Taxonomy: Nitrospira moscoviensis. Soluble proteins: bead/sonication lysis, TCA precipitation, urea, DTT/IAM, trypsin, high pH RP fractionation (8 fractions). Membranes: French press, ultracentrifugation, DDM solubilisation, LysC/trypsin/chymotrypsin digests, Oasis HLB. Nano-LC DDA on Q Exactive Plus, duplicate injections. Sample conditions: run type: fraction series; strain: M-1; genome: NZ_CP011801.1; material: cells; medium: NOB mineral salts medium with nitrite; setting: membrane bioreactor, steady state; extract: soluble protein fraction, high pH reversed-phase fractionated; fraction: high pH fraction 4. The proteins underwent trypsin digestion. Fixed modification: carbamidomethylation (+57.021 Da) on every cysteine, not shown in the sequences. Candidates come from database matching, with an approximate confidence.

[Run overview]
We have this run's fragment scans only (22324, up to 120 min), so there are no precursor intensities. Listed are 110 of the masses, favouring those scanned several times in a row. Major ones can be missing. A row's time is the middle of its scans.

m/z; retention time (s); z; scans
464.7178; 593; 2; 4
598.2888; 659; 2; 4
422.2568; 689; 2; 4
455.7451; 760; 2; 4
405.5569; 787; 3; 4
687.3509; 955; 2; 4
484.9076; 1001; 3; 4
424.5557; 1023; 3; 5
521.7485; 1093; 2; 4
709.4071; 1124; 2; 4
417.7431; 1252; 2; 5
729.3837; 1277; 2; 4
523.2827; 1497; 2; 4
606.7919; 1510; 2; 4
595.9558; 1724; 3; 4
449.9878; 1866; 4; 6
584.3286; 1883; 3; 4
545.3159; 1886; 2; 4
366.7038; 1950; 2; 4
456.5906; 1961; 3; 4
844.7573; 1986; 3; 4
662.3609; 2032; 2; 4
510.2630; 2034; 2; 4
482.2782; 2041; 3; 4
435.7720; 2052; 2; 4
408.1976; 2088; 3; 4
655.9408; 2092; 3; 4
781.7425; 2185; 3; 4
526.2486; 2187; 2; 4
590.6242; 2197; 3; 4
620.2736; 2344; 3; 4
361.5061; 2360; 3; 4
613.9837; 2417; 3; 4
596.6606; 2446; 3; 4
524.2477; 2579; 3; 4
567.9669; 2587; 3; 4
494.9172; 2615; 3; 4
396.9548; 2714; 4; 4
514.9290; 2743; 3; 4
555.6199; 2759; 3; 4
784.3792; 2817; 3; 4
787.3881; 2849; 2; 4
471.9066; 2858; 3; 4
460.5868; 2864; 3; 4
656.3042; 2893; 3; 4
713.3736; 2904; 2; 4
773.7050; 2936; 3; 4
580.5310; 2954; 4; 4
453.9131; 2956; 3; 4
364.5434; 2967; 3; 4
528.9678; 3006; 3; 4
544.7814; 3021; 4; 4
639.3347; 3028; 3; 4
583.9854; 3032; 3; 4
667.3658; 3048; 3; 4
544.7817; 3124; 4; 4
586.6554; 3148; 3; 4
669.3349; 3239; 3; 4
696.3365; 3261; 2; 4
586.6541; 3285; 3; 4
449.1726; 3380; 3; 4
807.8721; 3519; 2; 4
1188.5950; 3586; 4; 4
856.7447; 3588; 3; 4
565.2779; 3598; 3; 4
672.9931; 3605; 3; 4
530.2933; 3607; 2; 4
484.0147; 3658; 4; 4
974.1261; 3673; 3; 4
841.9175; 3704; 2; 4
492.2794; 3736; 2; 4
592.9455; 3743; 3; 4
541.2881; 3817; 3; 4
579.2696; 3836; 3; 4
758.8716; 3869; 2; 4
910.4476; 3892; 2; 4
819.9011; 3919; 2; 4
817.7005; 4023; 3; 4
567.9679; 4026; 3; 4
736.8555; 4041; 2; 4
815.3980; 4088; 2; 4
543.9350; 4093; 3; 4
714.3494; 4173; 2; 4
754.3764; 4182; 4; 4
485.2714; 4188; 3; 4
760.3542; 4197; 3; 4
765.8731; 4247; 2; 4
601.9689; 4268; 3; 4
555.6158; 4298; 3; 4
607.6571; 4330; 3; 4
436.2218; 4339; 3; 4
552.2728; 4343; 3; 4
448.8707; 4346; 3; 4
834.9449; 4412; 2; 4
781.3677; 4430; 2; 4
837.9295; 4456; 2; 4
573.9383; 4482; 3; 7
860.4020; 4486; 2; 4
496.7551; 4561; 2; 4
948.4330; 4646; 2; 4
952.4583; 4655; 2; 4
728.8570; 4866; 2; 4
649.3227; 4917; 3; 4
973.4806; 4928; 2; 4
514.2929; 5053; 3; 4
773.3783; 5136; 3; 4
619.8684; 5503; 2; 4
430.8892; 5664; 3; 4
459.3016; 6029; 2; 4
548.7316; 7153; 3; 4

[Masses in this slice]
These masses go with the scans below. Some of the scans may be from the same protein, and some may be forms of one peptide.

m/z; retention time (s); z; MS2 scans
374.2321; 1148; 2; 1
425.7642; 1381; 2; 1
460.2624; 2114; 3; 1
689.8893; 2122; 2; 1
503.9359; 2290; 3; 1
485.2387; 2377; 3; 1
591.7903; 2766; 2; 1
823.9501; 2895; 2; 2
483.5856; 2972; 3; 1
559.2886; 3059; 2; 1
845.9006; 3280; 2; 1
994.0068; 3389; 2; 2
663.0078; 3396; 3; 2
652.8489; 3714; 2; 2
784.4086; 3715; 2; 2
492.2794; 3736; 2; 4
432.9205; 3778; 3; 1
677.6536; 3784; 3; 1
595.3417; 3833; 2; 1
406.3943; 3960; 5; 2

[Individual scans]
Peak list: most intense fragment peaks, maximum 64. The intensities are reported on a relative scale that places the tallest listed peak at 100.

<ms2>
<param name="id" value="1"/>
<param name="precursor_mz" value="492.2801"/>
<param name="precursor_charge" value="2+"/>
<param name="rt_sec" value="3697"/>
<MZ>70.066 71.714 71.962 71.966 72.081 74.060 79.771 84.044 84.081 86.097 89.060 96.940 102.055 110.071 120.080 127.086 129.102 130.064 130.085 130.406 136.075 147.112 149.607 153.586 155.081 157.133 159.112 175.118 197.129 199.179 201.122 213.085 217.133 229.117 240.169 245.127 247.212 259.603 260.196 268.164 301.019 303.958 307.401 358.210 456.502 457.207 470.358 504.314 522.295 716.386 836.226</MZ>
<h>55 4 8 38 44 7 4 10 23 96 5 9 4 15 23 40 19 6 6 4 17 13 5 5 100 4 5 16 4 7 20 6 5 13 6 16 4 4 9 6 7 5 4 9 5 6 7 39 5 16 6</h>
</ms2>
Marked peaks:
y1 +K: 147.112
y2 +I: 260.196
y4 +PF: 504.314
y6 +PD: 716.386
b2 +GP: 155.081
b3 +I: 268.164
y1-H2O: 129.102
y1-NH3: 130.085
a2: 127.086
a3: 240.169
int. PD: 213.085
int. PF-CO: 217.133
int. PF: 245.127
int. PFI: 358.210
int. PDPF: 457.207
imm P: 70.066
imm K-NH3: 84.081
imm L/I: 86.097
imm F: 120.080
Proposed sequence: GPIPDPFIK - 99%

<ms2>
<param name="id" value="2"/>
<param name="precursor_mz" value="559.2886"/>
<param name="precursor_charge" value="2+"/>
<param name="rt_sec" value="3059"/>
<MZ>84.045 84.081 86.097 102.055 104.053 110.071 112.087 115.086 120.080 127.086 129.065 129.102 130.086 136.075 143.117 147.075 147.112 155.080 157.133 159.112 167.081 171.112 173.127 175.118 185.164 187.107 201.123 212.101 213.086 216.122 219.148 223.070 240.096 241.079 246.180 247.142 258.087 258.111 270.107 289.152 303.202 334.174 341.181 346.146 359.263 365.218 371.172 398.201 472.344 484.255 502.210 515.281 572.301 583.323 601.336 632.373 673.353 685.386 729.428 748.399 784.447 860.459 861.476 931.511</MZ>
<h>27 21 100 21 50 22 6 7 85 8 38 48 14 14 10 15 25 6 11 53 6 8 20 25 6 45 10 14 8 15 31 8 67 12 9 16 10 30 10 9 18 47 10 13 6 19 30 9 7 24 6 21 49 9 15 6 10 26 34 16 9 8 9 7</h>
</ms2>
Marked peaks:
y1 +K: 147.112
y2 +V: 246.180
y3 +L: 359.263
y4 +L: 472.344
y5 +C: 632.373
y6 +P: 729.428
y6++: 365.218
y1-H2O: 129.102
y1-NH3: 130.086
b2-H2O: 240.096
b2-NH3: 241.079
a1: 102.055
int. PCL: 371.172
int. PCLL: 484.255
int. MPCL: 502.210
int. PCLLV: 583.323
imm E-H2O: 84.045
imm K-NH3: 84.081
imm L/I: 86.097
imm M: 104.053
Proposed sequence: EQMPCLLVK - 99%

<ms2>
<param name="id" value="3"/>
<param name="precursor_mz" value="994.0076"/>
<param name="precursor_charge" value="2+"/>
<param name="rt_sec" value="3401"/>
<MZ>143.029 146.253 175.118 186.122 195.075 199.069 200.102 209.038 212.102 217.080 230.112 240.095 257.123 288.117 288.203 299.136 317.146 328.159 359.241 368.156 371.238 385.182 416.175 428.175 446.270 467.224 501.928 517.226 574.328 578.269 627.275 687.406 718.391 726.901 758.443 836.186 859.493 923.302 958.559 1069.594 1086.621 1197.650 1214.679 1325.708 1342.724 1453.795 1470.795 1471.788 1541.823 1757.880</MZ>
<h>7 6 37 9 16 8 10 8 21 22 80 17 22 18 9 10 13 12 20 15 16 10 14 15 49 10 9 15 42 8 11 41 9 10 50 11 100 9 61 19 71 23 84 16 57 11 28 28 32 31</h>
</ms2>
Marked peaks:
y1 +R: 175.118
y2 +L: 288.203
y3 +A: 359.241
y4 +S: 446.270
y5 +Q: 574.328
y6 +L: 687.406
y7 +A: 758.443
y8 +T: 859.493
y9 +V: 958.559
y10 +Q: 1086.621
y11 +Q: 1214.679
y12 +Q: 1342.724
y13 +Q: 1470.795
y14 +A: 1541.823
y16 +SE: 1757.880
b2 +TQ: 230.112
b3 +S: 317.146
b5 +EA: 517.226
y10-NH3: 1069.594
y11-NH3: 1197.650
y12-NH3: 1325.708
y13-NH3: 1453.795
y13-H2O++: 726.901
b2-H2O: 212.102
b3-H2O: 299.136
b4-H2O: 428.175
b6-H2O: 627.275
int. SE-H2O: 199.069
int. AQ: 200.102
int. SE: 217.080
int. QQ: 257.123
int. SEA: 288.117
int. AQQ: 328.159
int. QQQ: 385.182
int. QSEA: 416.175
y13 13C: 1471.788
Proposed sequence: TQSEAQQQQVTALQSALR - 99%

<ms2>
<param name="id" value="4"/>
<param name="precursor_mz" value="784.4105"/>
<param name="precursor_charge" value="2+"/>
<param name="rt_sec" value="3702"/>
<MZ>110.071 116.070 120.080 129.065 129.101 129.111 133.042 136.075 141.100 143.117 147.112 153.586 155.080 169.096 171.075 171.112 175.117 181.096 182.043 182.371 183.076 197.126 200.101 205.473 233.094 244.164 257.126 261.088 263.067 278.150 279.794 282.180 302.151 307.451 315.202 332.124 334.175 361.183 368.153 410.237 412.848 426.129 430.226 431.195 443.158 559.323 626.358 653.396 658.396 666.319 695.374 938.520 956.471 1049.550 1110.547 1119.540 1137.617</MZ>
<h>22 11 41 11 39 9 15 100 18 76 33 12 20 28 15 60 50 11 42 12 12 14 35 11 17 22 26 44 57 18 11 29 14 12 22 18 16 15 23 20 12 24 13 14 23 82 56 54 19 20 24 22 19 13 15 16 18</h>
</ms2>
Marked peaks:
y1 +K: 147.112
y2 +P: 244.164
y3 +A: 315.202
y7: 653.396
y10 +GLD: 938.520
y12 +AQ: 1137.617
b2 +AV: 171.112
b3 +M: 302.151
b4 +E: 431.195
y1-H2O: 129.101
y11-NH3: 1049.550
a2: 143.117
int. LAP: 282.180
int. MEA: 332.124
int. PAGLA: 410.237
Proposed sequence: AVMEAQGLDPAGLAPK - 99%

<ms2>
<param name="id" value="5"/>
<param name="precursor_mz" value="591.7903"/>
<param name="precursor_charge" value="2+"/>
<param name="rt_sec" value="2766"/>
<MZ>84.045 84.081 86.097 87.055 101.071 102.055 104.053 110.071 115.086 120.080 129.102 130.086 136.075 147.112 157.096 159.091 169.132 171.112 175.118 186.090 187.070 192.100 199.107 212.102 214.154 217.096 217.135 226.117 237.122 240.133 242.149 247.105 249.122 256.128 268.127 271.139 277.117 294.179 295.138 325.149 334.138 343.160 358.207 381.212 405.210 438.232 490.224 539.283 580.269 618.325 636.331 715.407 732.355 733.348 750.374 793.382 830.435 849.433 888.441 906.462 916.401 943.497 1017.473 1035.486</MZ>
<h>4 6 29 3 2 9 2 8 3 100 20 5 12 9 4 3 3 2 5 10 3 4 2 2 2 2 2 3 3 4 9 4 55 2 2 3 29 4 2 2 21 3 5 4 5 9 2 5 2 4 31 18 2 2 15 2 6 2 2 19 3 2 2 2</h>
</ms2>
Marked peaks:
y1 +K: 147.112
y2 +F: 294.179
y3 +S: 381.212
y4 +G: 438.232
y5 +T: 539.283
y6 +P: 636.331
y7 +N: 750.374
y8 +V: 849.433
y9 +G: 906.462
b2 +FE: 277.117
b3 +G: 334.138
y1-H2O: 129.102
y1-NH3: 130.086
y6-H2O: 618.325
y7-NH3: 733.348
a2: 249.122
int. GV: 157.096
int. PT-CO: 171.112
int. EG: 187.070
int. PT: 199.107
int. NP: 212.102
int. PTG: 256.128
int. GVN: 271.139
int. PTGS: 343.160
int. PTGSF: 490.224
imm E-H2O: 84.045
imm K-NH3: 84.081
imm N: 87.055
imm E: 102.055
imm F: 120.080
Proposed sequence: FEGVNPTGSFK - 99%

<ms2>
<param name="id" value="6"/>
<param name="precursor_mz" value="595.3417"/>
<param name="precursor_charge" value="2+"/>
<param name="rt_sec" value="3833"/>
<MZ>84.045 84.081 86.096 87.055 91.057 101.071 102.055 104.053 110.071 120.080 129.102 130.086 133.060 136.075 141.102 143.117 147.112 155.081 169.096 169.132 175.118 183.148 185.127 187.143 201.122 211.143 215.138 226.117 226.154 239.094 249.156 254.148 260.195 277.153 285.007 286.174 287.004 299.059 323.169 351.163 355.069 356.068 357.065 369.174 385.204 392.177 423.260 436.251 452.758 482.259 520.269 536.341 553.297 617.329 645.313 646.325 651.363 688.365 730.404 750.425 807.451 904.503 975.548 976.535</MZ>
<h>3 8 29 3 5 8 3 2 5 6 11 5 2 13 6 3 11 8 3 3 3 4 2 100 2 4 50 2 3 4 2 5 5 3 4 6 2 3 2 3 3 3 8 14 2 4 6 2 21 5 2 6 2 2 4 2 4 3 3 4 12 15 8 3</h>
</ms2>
Marked peaks:
y1 +K: 147.112
y2 +L: 260.195
y3 +Y: 423.260
y4 +L: 536.341
y5 +D: 651.363
y6 +V: 750.425
y7 +G: 807.451
y8 +P: 904.503
y8++: 452.758
y9 +A: 975.548
b2 +TI: 215.138
b3 +A: 286.174
y1-H2O: 129.102
y1-NH3: 130.086
a2: 187.143
int. AP-CO: 141.102
int. PG: 155.081
int. AP: 169.096
int. IA: 185.127
int. APG: 226.117
int. LY-CO: 249.156
int. PGV: 254.148
int. LY: 277.153
int. PGVD: 369.174
int. GVDL: 385.204
int. DLY: 392.177
int. PGVDL: 482.259
imm K-NH3: 84.081
imm L/I: 86.096
imm Y: 136.075
Proposed sequence: TIAPGVDLYLK - 99%

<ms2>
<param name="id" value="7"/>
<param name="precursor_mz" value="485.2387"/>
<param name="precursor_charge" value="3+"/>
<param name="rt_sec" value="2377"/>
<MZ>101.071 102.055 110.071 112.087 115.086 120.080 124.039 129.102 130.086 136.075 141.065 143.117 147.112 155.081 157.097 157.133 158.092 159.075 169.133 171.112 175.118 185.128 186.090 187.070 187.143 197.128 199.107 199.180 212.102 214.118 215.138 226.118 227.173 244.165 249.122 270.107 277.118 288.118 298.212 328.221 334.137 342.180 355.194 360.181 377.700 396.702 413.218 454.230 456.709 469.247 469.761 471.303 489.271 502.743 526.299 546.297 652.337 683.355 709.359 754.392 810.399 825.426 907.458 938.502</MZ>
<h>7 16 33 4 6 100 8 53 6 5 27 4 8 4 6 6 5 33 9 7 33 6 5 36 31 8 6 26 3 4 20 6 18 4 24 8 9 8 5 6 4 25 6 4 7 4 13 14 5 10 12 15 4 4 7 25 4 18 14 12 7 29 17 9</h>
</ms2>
Relative to scan 5, the neutral mass is about 271.13 Da heavier. The peaks in common include scan 5's b2 and b3. Shifted by that mass: that scan's y3 to 652.337 (y5 here), y4 to 709.359 (y6 here), y5 to 810.399 (y7 here), y6 to 907.458 (y8 here).
Marked peaks:
y1 +R: 175.118
y5: 652.337
y6 +G: 709.359
y7 +T: 810.399
y8 +P: 907.458
y8++: 454.230
b2 +FE: 277.118
b3 +G: 334.137
y1-NH3: 158.092
y7-H2O++: 396.702
y9-NH3++: 502.743
a2: 249.122
imm E: 102.055
imm R-NH3: 112.087
imm F: 120.080
Proposed sequence: FEGVNPTGSFKDR - 99%
Looks chimeric with: GETILIAAHGNSLR, 3+, precursor 484.60. Ions: b2 187.070, b3 288.118, y4 489.271, y5 546.297, y6 683.355, y7 754.392, y8 825.426

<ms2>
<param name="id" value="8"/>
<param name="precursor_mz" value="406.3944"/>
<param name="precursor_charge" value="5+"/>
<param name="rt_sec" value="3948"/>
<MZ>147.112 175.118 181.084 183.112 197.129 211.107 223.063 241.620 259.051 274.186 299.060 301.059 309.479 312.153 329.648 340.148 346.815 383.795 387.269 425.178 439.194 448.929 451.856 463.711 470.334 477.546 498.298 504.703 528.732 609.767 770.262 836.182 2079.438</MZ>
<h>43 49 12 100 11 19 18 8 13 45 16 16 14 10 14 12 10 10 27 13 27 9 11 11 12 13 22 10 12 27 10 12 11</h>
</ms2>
Marked peaks: nothing assigned
Proposed sequence: unassigned

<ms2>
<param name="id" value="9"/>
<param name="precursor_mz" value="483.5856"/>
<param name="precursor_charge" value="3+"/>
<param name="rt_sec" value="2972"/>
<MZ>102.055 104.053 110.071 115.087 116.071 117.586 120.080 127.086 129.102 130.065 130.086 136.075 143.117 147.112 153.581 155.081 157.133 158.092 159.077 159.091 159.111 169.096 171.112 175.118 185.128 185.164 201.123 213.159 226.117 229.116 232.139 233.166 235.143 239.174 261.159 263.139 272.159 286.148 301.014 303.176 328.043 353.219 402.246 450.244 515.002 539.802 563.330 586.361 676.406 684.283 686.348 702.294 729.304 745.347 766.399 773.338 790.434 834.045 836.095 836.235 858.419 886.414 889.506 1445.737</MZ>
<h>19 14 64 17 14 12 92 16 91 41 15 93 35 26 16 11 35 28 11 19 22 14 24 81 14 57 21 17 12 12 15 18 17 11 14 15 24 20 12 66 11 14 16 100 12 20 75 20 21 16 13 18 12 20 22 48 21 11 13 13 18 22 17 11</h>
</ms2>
Marked peaks:
y1 +R: 175.118
y2 +G: 232.139
y3 +A: 303.176
y4 +F: 450.244
y5 +L: 563.330
y6 +L: 676.406
b2 +ER: 286.148
b6: 702.294
b7 +A: 773.338
b8 +L: 886.414
y1-NH3: 158.092
b6-H2O: 684.283
a1: 102.055
a7: 745.347
imm F: 120.080
Proposed sequence: ERGEETALLFAGR - 99%

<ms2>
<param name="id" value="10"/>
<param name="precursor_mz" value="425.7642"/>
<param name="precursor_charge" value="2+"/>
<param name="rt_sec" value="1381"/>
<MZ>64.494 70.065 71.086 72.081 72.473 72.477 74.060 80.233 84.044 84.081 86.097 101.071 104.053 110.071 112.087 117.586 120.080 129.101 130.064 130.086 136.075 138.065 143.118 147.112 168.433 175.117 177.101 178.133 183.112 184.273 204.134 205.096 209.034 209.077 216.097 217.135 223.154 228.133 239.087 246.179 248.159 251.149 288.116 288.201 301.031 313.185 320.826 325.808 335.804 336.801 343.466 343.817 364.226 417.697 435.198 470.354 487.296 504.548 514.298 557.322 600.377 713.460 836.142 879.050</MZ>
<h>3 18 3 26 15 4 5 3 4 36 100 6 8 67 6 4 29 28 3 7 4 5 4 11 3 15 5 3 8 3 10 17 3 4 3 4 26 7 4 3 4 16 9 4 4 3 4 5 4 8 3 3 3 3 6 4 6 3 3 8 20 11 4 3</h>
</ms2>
Marked peaks:
y1 +R: 175.117
y2 +L: 288.201
y4 +AQ: 487.296
y5 +I: 600.377
y6 +L: 713.460
b2 +HL: 251.149
b3 +I: 364.226
a2: 223.154
int. IAQ: 313.185
imm Q-NH3: 84.044
imm L/I: 86.097
imm Q: 101.071
imm H: 110.071
imm R-NH3: 112.087
Proposed sequence: HLIAQLR - 98%

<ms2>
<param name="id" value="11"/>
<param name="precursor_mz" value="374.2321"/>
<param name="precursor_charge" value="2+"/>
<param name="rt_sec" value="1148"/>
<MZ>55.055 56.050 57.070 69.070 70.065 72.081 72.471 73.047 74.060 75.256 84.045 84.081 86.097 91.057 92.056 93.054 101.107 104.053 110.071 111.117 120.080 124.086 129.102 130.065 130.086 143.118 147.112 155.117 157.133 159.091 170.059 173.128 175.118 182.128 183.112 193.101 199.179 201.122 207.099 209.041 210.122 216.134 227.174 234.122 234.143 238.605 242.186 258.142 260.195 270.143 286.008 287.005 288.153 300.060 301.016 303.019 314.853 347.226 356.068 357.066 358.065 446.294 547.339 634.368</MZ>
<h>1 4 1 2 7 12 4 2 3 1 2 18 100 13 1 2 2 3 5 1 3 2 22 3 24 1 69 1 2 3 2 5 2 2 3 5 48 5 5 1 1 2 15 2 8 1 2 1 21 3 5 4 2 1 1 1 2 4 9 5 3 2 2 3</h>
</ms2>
Marked peaks:
y1 +K: 147.112
y2 +S: 234.143
y3 +L: 347.226
y4 +V: 446.294
y5 +T: 547.339
y6 +S: 634.368
b2 +LS: 201.122
y1-H2O: 129.102
y1-NH3: 130.086
y2-H2O: 216.134
b2-H2O: 183.112
a2: 173.128
int. STV-H2O: 270.143
int. STV: 288.153
imm V: 72.081
imm T: 74.060
imm K-NH3: 84.081
imm L/I: 86.097
imm K: 101.107
Proposed sequence: LSTVLSK - 90%

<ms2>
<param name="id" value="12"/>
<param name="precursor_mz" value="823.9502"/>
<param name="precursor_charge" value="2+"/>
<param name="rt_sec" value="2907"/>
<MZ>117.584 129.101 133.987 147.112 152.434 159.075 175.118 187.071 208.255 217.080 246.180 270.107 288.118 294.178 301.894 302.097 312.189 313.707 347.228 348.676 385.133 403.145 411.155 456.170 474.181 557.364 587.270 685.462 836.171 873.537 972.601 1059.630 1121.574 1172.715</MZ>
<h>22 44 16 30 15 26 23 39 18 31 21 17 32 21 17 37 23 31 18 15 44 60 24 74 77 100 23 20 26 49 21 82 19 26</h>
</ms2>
Marked peaks:
y1 +K: 147.112
y2 +V: 246.180
y3 +T: 347.228
y5 +PL: 557.364
y6 +K: 685.462
y8 +ST: 873.537
y9 +V: 972.601
y10 +S: 1059.630
y11 +I: 1172.715
b2 +DA: 187.071
b3 +D: 302.097
b4 +T: 403.145
b5 +A: 474.181
b6 +I: 587.270
y1-H2O: 129.101
b4-H2O: 385.133
b5-H2O: 456.170
a2: 159.075
int. DT: 217.080
int. ADT-H2O: 270.107
int. ADT: 288.118
int. PLT-H2O: 294.178
int. PLT: 312.189
Proposed sequence: DADTAISVSTKPLTVK picked at isotope +1 - 99%

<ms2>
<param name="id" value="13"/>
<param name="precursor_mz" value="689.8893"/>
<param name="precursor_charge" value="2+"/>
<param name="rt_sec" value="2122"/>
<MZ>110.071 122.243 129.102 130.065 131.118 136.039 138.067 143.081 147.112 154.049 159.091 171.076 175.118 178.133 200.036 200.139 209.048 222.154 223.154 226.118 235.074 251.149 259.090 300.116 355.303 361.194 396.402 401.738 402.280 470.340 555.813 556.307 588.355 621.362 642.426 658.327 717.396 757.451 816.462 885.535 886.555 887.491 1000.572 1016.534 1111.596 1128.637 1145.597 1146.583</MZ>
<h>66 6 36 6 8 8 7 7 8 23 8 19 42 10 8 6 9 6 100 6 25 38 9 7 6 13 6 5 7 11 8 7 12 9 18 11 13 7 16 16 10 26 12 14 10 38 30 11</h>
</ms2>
Marked peaks:
y1 +R: 175.118
y5: 642.426
y6 +D: 757.451
y8 +DK: 1000.572
y9 +Q: 1128.637
y10++ +I: 621.362
b2 +HI: 251.149
y9-NH3: 1111.596
y9-H2O++: 555.813
y9-NH3++: 556.307
b3-H2O: 361.194
a2: 223.154
imm H: 110.071
Proposed sequence: HIQDKDLQLLR - 99%

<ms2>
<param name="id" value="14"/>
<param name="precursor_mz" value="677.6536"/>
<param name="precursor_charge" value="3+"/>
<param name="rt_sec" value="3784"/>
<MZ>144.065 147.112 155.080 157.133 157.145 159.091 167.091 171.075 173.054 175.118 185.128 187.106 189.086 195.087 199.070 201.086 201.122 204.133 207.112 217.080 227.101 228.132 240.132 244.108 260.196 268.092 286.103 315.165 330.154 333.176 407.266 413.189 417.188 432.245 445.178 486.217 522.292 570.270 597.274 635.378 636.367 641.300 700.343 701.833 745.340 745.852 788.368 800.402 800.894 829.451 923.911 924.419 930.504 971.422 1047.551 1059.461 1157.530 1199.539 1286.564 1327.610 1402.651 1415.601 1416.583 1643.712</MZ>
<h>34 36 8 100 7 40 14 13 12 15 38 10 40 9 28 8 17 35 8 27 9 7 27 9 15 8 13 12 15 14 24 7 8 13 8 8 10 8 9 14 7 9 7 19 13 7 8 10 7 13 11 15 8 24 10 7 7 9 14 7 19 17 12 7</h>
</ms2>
Marked peaks:
y2 +KG: 204.133
y3 +E: 333.176
y3++: 167.091
y4 +V: 432.245
y8: 930.504
y12: 1402.651
y12++: 701.833
y13++ +S: 745.340
y16+++ +GGW: 597.274
y17++ +G: 923.911
b2 +AL: 185.128
y2-NH3: 187.106
y3-H2O: 315.165
a2: 157.133
int. LGG: 228.132
imm W: 159.091
y17++ 13C: 924.419
Proposed sequence: ALGGGWSPEMDRVQDVEKG - 90%

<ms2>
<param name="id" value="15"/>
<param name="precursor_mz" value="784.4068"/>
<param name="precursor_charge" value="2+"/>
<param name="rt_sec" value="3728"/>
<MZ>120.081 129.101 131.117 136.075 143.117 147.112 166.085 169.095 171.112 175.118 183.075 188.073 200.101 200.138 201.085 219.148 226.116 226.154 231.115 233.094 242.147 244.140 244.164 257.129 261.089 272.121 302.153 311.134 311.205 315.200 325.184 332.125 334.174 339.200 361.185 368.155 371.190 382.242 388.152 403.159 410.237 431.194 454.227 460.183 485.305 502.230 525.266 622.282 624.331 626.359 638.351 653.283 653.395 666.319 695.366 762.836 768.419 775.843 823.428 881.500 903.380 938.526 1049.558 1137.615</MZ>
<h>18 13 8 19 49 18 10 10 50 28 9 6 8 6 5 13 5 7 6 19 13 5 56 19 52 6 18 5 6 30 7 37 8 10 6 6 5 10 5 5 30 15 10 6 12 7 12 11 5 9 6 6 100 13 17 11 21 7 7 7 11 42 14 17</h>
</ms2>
Same precursor as scan 4 and at about the same time. The peaks in common include that scan's b3, b4, y1, y2, y3, y7, y10 and y12.
Marked peaks:
y1 +K: 147.112
y2 +P: 244.164
y3 +A: 315.200
y5 +GL: 485.305
y7 +PA: 653.395
y8 +D: 768.419
y9 +L: 881.500
y10 +G: 938.526
y12 +AQ: 1137.615
b2 +AV: 171.112
b3 +M: 302.153
b4 +E: 431.194
b5 +A: 502.230
y1-H2O: 129.101
y2-H2O: 226.154
y11-NH3: 1049.558
a2: 143.117
int. PA: 169.095
int. EA-H2O: 183.075
int. AQ: 200.101
int. EA: 201.085
int. PAG: 226.116
int. VM: 231.115
int. ME-CO: 233.094
int. AGL: 242.147
int. ME: 261.089
int. MEA: 332.125
int. PAGL: 339.200
int. PAGLA: 410.237
int. MEAQ: 460.183
Proposed sequence: AVMEAQGLDPAGLAPK - 99%

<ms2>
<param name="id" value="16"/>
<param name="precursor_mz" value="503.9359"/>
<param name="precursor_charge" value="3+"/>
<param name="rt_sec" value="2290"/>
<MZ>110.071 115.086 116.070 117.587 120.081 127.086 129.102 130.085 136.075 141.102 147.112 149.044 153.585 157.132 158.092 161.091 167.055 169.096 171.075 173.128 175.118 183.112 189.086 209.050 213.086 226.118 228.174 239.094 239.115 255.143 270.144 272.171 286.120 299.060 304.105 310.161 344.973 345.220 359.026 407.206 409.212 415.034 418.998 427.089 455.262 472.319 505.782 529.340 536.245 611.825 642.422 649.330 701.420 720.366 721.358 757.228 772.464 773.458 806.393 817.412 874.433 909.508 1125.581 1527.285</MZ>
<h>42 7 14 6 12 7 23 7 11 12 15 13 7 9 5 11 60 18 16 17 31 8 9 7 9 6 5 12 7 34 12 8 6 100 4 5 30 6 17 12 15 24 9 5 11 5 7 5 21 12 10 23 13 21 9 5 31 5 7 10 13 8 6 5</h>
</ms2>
Marked peaks:
y1 +R: 175.118
y4 +LLA: 472.319
y6 +QT: 701.420
y7 +A: 772.464
y8 +H: 909.508
y8++: 455.262
y9++ +T: 505.782
y10 +D: 1125.581
y11++ +P: 611.825
b2 +ST: 189.086
y1-NH3: 158.092
b2-H2O: 171.075
b3-H2O: 270.144
a2: 161.091
imm H: 110.071
Proposed sequence: STVPDTHAQTLLAR - 99%
Looks chimeric with: MGPALETMR, 2+, precursor 503.24. Ions: b3 286.120, y4 536.245, y5 649.330, y6 720.366, y7 817.412, y8 874.433

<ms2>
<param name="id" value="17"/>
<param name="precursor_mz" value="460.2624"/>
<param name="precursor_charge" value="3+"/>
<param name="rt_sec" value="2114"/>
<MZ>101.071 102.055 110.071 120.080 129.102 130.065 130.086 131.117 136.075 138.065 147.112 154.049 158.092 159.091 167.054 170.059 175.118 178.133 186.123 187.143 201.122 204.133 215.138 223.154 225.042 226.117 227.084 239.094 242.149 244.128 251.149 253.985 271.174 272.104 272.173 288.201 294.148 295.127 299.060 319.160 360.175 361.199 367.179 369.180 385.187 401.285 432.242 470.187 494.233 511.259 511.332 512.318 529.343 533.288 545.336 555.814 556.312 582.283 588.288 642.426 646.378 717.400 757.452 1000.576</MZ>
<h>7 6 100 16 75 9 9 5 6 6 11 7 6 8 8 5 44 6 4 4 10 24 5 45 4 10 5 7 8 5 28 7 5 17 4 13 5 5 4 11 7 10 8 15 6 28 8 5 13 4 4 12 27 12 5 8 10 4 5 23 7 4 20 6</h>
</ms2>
The same neutral mass as scan 13, at another charge and at about the same time. Shared peaks include scan 13's b2, y1, y5, y6 and y8.
Marked peaks:
y1 +R: 175.118
y2 +L: 288.201
y3 +L: 401.285
y4 +Q: 529.343
y5 +L: 642.426
y6 +D: 757.452
y8 +DK: 1000.576
b2 +HI: 251.149
b4 +QD: 494.233
b6++ +KD: 369.180
y1-NH3: 158.092
y2-NH3: 271.174
y4-H2O: 511.332
y4-NH3: 512.318
y9-H2O++: 555.814
b3-H2O: 361.199
b6-H2O++: 360.175
a2: 223.154
int. IQ: 242.149
int. DK: 244.128
imm Q: 101.071
imm H: 110.071
y9-H2O++ 13C: 556.312
Proposed sequence: HIQDKDLQLLR - 99%

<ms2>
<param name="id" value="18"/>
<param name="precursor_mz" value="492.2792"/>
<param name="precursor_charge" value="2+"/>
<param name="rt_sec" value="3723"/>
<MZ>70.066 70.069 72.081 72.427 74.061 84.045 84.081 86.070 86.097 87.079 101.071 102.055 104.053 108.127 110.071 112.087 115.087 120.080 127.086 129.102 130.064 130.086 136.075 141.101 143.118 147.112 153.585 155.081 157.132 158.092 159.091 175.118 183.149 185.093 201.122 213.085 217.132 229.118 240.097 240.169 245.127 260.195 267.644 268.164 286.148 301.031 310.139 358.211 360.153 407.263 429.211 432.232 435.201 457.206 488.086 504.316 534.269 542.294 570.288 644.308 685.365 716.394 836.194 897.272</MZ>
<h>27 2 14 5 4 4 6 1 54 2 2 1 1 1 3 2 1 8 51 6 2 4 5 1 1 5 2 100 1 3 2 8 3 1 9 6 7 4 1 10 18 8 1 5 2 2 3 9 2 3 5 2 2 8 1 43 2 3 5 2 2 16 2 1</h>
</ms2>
The same precursor as scan 1 and at about the same time. Recurring here: that scan's b2, b3, y1, y2, y4 and y6.
Marked peaks:
y1 +K: 147.112
y2 +I: 260.195
y3 +F: 407.263
y4 +P: 504.316
y6 +PD: 716.394
b2 +GP: 155.081
b3 +I: 268.164
y1-H2O: 129.102
y1-NH3: 130.086
a2: 127.086
a3: 240.169
int. PD-CO: 185.093
int. PD: 213.085
int. PF-CO: 217.132
int. PF: 245.127
int. PDP: 310.139
int. PFI: 358.211
int. DPF: 360.153
int. PDPF: 457.206
int. PDPFI: 570.288
imm P: 70.066
imm K-NH3: 84.081
imm L/I: 86.097
imm F: 120.080
Proposed sequence: GPIPDPFIK - 99%

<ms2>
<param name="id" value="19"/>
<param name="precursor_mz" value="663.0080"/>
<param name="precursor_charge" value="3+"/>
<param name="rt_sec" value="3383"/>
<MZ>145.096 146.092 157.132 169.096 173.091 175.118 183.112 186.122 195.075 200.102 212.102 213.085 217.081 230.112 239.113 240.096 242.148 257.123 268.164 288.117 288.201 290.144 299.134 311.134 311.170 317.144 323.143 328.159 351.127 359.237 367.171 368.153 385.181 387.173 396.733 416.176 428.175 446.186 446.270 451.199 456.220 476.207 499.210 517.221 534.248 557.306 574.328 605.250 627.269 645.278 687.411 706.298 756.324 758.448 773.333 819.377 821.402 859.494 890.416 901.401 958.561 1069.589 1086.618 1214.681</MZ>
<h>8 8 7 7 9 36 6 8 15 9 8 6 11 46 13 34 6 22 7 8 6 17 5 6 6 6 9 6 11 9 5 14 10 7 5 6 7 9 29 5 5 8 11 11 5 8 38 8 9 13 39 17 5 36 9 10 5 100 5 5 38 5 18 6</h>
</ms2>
The same neutral mass as scan 3, at another charge and at about the same time. Shared peaks include that scan's y4, y5, y6, y7, y8, y9, y10 and y11.
Marked peaks:
y1 +R: 175.118
y2 +L: 288.201
y3 +A: 359.237
y4 +S: 446.270
y5 +Q: 574.328
y6 +L: 687.411
y7 +A: 758.448
y8 +T: 859.494
y9 +V: 958.561
y10 +Q: 1086.618
y11 +Q: 1214.681
b2 +TQ: 230.112
b3 +S: 317.144
b4 +E: 446.186
b5 +A: 517.221
b6 +Q: 645.278
b7 +Q: 773.333
b8 +Q: 901.401
y5-NH3: 557.306
y10-NH3: 1069.589
b2-H2O: 212.102
b2-NH3: 213.085
b3-H2O: 299.134
b4-H2O: 428.175
b5-H2O: 499.210
b6-H2O: 627.269
int. TA-CO: 145.096
int. TA: 173.091
int. AQ: 200.102
int. SE: 217.081
int. LQ: 242.148
int. QQ: 257.123
int. SEA: 288.117
int. AQQ: 328.159
int. QQQ: 385.181
int. QSEA: 416.176
int. AQQQ: 456.220
Proposed sequence: TQSEAQQQQVTALQSALR - 99%
Looks chimeric with: IGKPAVEPMATALTEADDR, 3+, precursor 662.33. Ions: y2 290.144, y4 476.207, y5 605.250, y6 706.298, y7 819.377, y8 890.416

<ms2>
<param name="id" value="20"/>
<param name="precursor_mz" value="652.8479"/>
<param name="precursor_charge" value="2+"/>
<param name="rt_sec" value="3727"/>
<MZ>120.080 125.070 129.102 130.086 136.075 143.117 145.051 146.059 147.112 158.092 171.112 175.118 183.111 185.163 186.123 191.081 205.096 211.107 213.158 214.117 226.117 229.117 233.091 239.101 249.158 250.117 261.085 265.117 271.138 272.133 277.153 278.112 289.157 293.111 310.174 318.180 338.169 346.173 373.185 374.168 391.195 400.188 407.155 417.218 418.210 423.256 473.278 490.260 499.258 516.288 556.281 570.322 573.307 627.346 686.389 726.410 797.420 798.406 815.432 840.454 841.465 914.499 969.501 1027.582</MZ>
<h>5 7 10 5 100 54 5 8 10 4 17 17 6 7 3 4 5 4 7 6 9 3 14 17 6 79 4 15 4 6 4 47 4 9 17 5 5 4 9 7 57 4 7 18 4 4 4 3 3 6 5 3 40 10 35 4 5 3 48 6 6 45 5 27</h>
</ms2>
Marked peaks:
y1 +R: 175.118
y2 +N: 289.157
y4 +GA: 417.218
y5 +V: 516.288
y6 +G: 573.307
y7 +L: 686.389
y8 +E: 815.432
y9 +V: 914.499
y10 +L: 1027.582
b2 +NY: 278.112
b3 +L: 391.195
b4 +V: 490.260
y1-NH3: 158.092
y2-NH3: 272.133
y4-NH3: 400.188
y5-NH3: 499.258
y6-NH3: 556.281
y8-H2O: 797.420
y8-NH3: 798.406
b2-NH3: 261.085
b3-H2O: 373.185
b3-NH3: 374.168
a2: 250.117
int. LV-CO: 185.163
int. VE-H2O: 211.107
int. LV: 213.158
int. GVG: 214.117
int. VE: 229.117
int. YL-CO: 249.158
int. YL: 277.153
imm Y: 136.075
Proposed sequence: NYLVELGVGANR - 99%
Looks chimeric with: AVYENVGFIYK, 2+, precursor 651.84. Ions: y1 147.112, b2 171.112, y2 310.174, y3 423.256, y4 570.322, y5 627.346, y6 726.410, y7 840.454, y8 969.501

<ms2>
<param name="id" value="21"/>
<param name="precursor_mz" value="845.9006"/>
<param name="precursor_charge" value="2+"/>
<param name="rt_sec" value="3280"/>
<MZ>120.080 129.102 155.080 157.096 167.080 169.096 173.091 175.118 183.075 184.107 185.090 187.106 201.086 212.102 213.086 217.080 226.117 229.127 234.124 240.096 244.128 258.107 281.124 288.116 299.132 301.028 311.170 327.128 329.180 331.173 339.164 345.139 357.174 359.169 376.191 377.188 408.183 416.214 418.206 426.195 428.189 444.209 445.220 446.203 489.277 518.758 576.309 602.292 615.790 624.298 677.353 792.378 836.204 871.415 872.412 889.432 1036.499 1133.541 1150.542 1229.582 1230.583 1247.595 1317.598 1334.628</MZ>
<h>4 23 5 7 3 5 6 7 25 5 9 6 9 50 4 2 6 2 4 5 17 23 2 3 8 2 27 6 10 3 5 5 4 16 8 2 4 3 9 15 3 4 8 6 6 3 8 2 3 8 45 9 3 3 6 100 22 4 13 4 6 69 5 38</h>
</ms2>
Marked peaks:
y1 +R: 175.118
y3 +SN: 376.191
y4 +L: 489.277
y5 +S: 576.309
y6 +T: 677.353
y7 +D: 792.378
y8 +P: 889.432
y8++: 445.220
y9 +F: 1036.499
y9++: 518.758
y10 +N: 1150.542
y11 +P: 1247.595
y11++: 624.298
y12 +S: 1334.628
b2 +EA: 201.086
b3 +G: 258.107
b4 +V: 357.174
b5 +S: 444.209
y3-NH3: 359.169
y8-H2O: 871.415
y8-NH3: 872.412
y11-H2O: 1229.582
y11-NH3++: 615.790
y12-NH3: 1317.598
b2-H2O: 183.075
b3-H2O: 240.096
b4-H2O: 339.164
b5-H2O: 426.195
a2: 173.091
a4: 329.180
a5: 416.214
int. GV-CO: 129.102
int. GV: 157.096
int. SP-H2O: 167.080
int. VS-H2O: 169.096
int. PN-CO: 184.107
int. SP: 185.090
int. VS: 187.106
int. PN: 212.102
int. PD: 213.086
int. DT: 217.080
int. GVS-H2O: 226.117
int. GVS: 244.128
int. SPN-H2O: 281.124
int. SPN: 299.132
int. SPNF: 446.203
imm F: 120.080
Proposed sequence: EAGVSPNFPDTSLSNR - 99%

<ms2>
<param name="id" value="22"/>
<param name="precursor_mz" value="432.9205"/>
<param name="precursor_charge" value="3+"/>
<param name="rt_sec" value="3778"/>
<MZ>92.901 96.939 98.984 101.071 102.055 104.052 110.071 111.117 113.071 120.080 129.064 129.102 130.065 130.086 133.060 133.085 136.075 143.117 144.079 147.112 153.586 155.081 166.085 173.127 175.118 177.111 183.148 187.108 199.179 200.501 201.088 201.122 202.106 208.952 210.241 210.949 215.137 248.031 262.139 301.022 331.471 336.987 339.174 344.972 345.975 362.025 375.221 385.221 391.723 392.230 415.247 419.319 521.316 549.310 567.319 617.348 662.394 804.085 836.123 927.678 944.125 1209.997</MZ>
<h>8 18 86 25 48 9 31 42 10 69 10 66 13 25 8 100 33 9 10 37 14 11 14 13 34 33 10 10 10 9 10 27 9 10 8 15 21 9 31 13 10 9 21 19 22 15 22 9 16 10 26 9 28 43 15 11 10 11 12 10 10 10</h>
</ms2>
Marked peaks:
y1 +K: 147.112
y2 +D: 262.139
y3 +L: 375.221
y5 +EL: 617.348
b2 +EA: 201.088
b5 +RPL: 567.319
y1-H2O: 129.102
y1-NH3: 130.086
b3-H2O: 339.174
b5-H2O: 549.310
b6-H2O: 662.394
a1: 102.055
Proposed sequence: EARPLLELLDK - 99%

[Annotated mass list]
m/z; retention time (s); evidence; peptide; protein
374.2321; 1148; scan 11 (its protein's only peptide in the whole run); LSTVLSK; Cytochrome c (A0A0K2GCL8) (rests on one peptide)
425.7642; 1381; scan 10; HLIAQLR; HTH cro/C1-type domain-containing protein (A0A0K2GA19)
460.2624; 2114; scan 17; HIQDKDLQLLR; pdxJ
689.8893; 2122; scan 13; HIQDKDLQLLR; pdxJ
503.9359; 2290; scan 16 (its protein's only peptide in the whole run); STVPDTHAQTLLAR; queG (rests on one peptide)
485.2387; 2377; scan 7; FEGVNPTGSFKDR; thrC
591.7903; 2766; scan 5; FEGVNPTGSFK; thrC
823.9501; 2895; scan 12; DADTAISVSTKPLTVK picked at isotope +1; thrC
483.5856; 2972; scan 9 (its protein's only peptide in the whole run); ERGEETALLFAGR; vapC (rests on one peptide)
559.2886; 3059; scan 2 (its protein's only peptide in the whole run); EQMPCLLVK; CBS domain-containing protein (A0A0K2GI67) (rests on one peptide)
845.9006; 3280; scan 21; EAGVSPNFPDTSLSNR; pal
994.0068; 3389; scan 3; TQSEAQQQQVTALQSALR; ttgC
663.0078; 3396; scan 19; TQSEAQQQQVTALQSALR; ttgC
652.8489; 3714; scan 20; NYLVELGVGANR; pal
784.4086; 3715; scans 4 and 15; AVMEAQGLDPAGLAPK; HTH cro/C1-type domain-containing protein (A0A0K2GA19)
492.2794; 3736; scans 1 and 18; GPIPDPFIK; Cytochrome c-552/4 domain-containing protein (A0A0K2GHB7)
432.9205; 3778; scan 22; EARPLLELLDK; HTH cro/C1-type domain-containing protein (A0A0K2GA19)
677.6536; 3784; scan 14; ALGGGWSPEMDRVQDVEKG; ttgC
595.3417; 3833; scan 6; TIAPGVDLYLK; thrC
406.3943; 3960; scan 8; unknown; -

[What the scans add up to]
- Scans 3, 14 and 19: 2 peptides of RND efflux system, outer membrane factor lipoprotein (ttgC, A0A0K2G6B8). These scans cover residues 396-413 and 460-478 of its 478 residues.
- Scans 4, 10, 15 and 22: 3 peptides of HTH cro/C1-type domain-containing protein (NITMOv2_1394, A0A0K2GA19). These scans cover residues 9-24, 96-106 and 132-138 of its 156 residues.
- Scans 5, 6, 7 and 12: 4 peptides of Threonine synthase (thrC, A0A0K2GIS5). These scans cover residues 42-65 and 325-340 of its 352 residues.
- Scans 20 and 21: 2 peptides of Peptidoglycan-associated protein (pal, A0A0K2GHI3). These scans cover residues 67-82 and 200-211 of its 246 residues.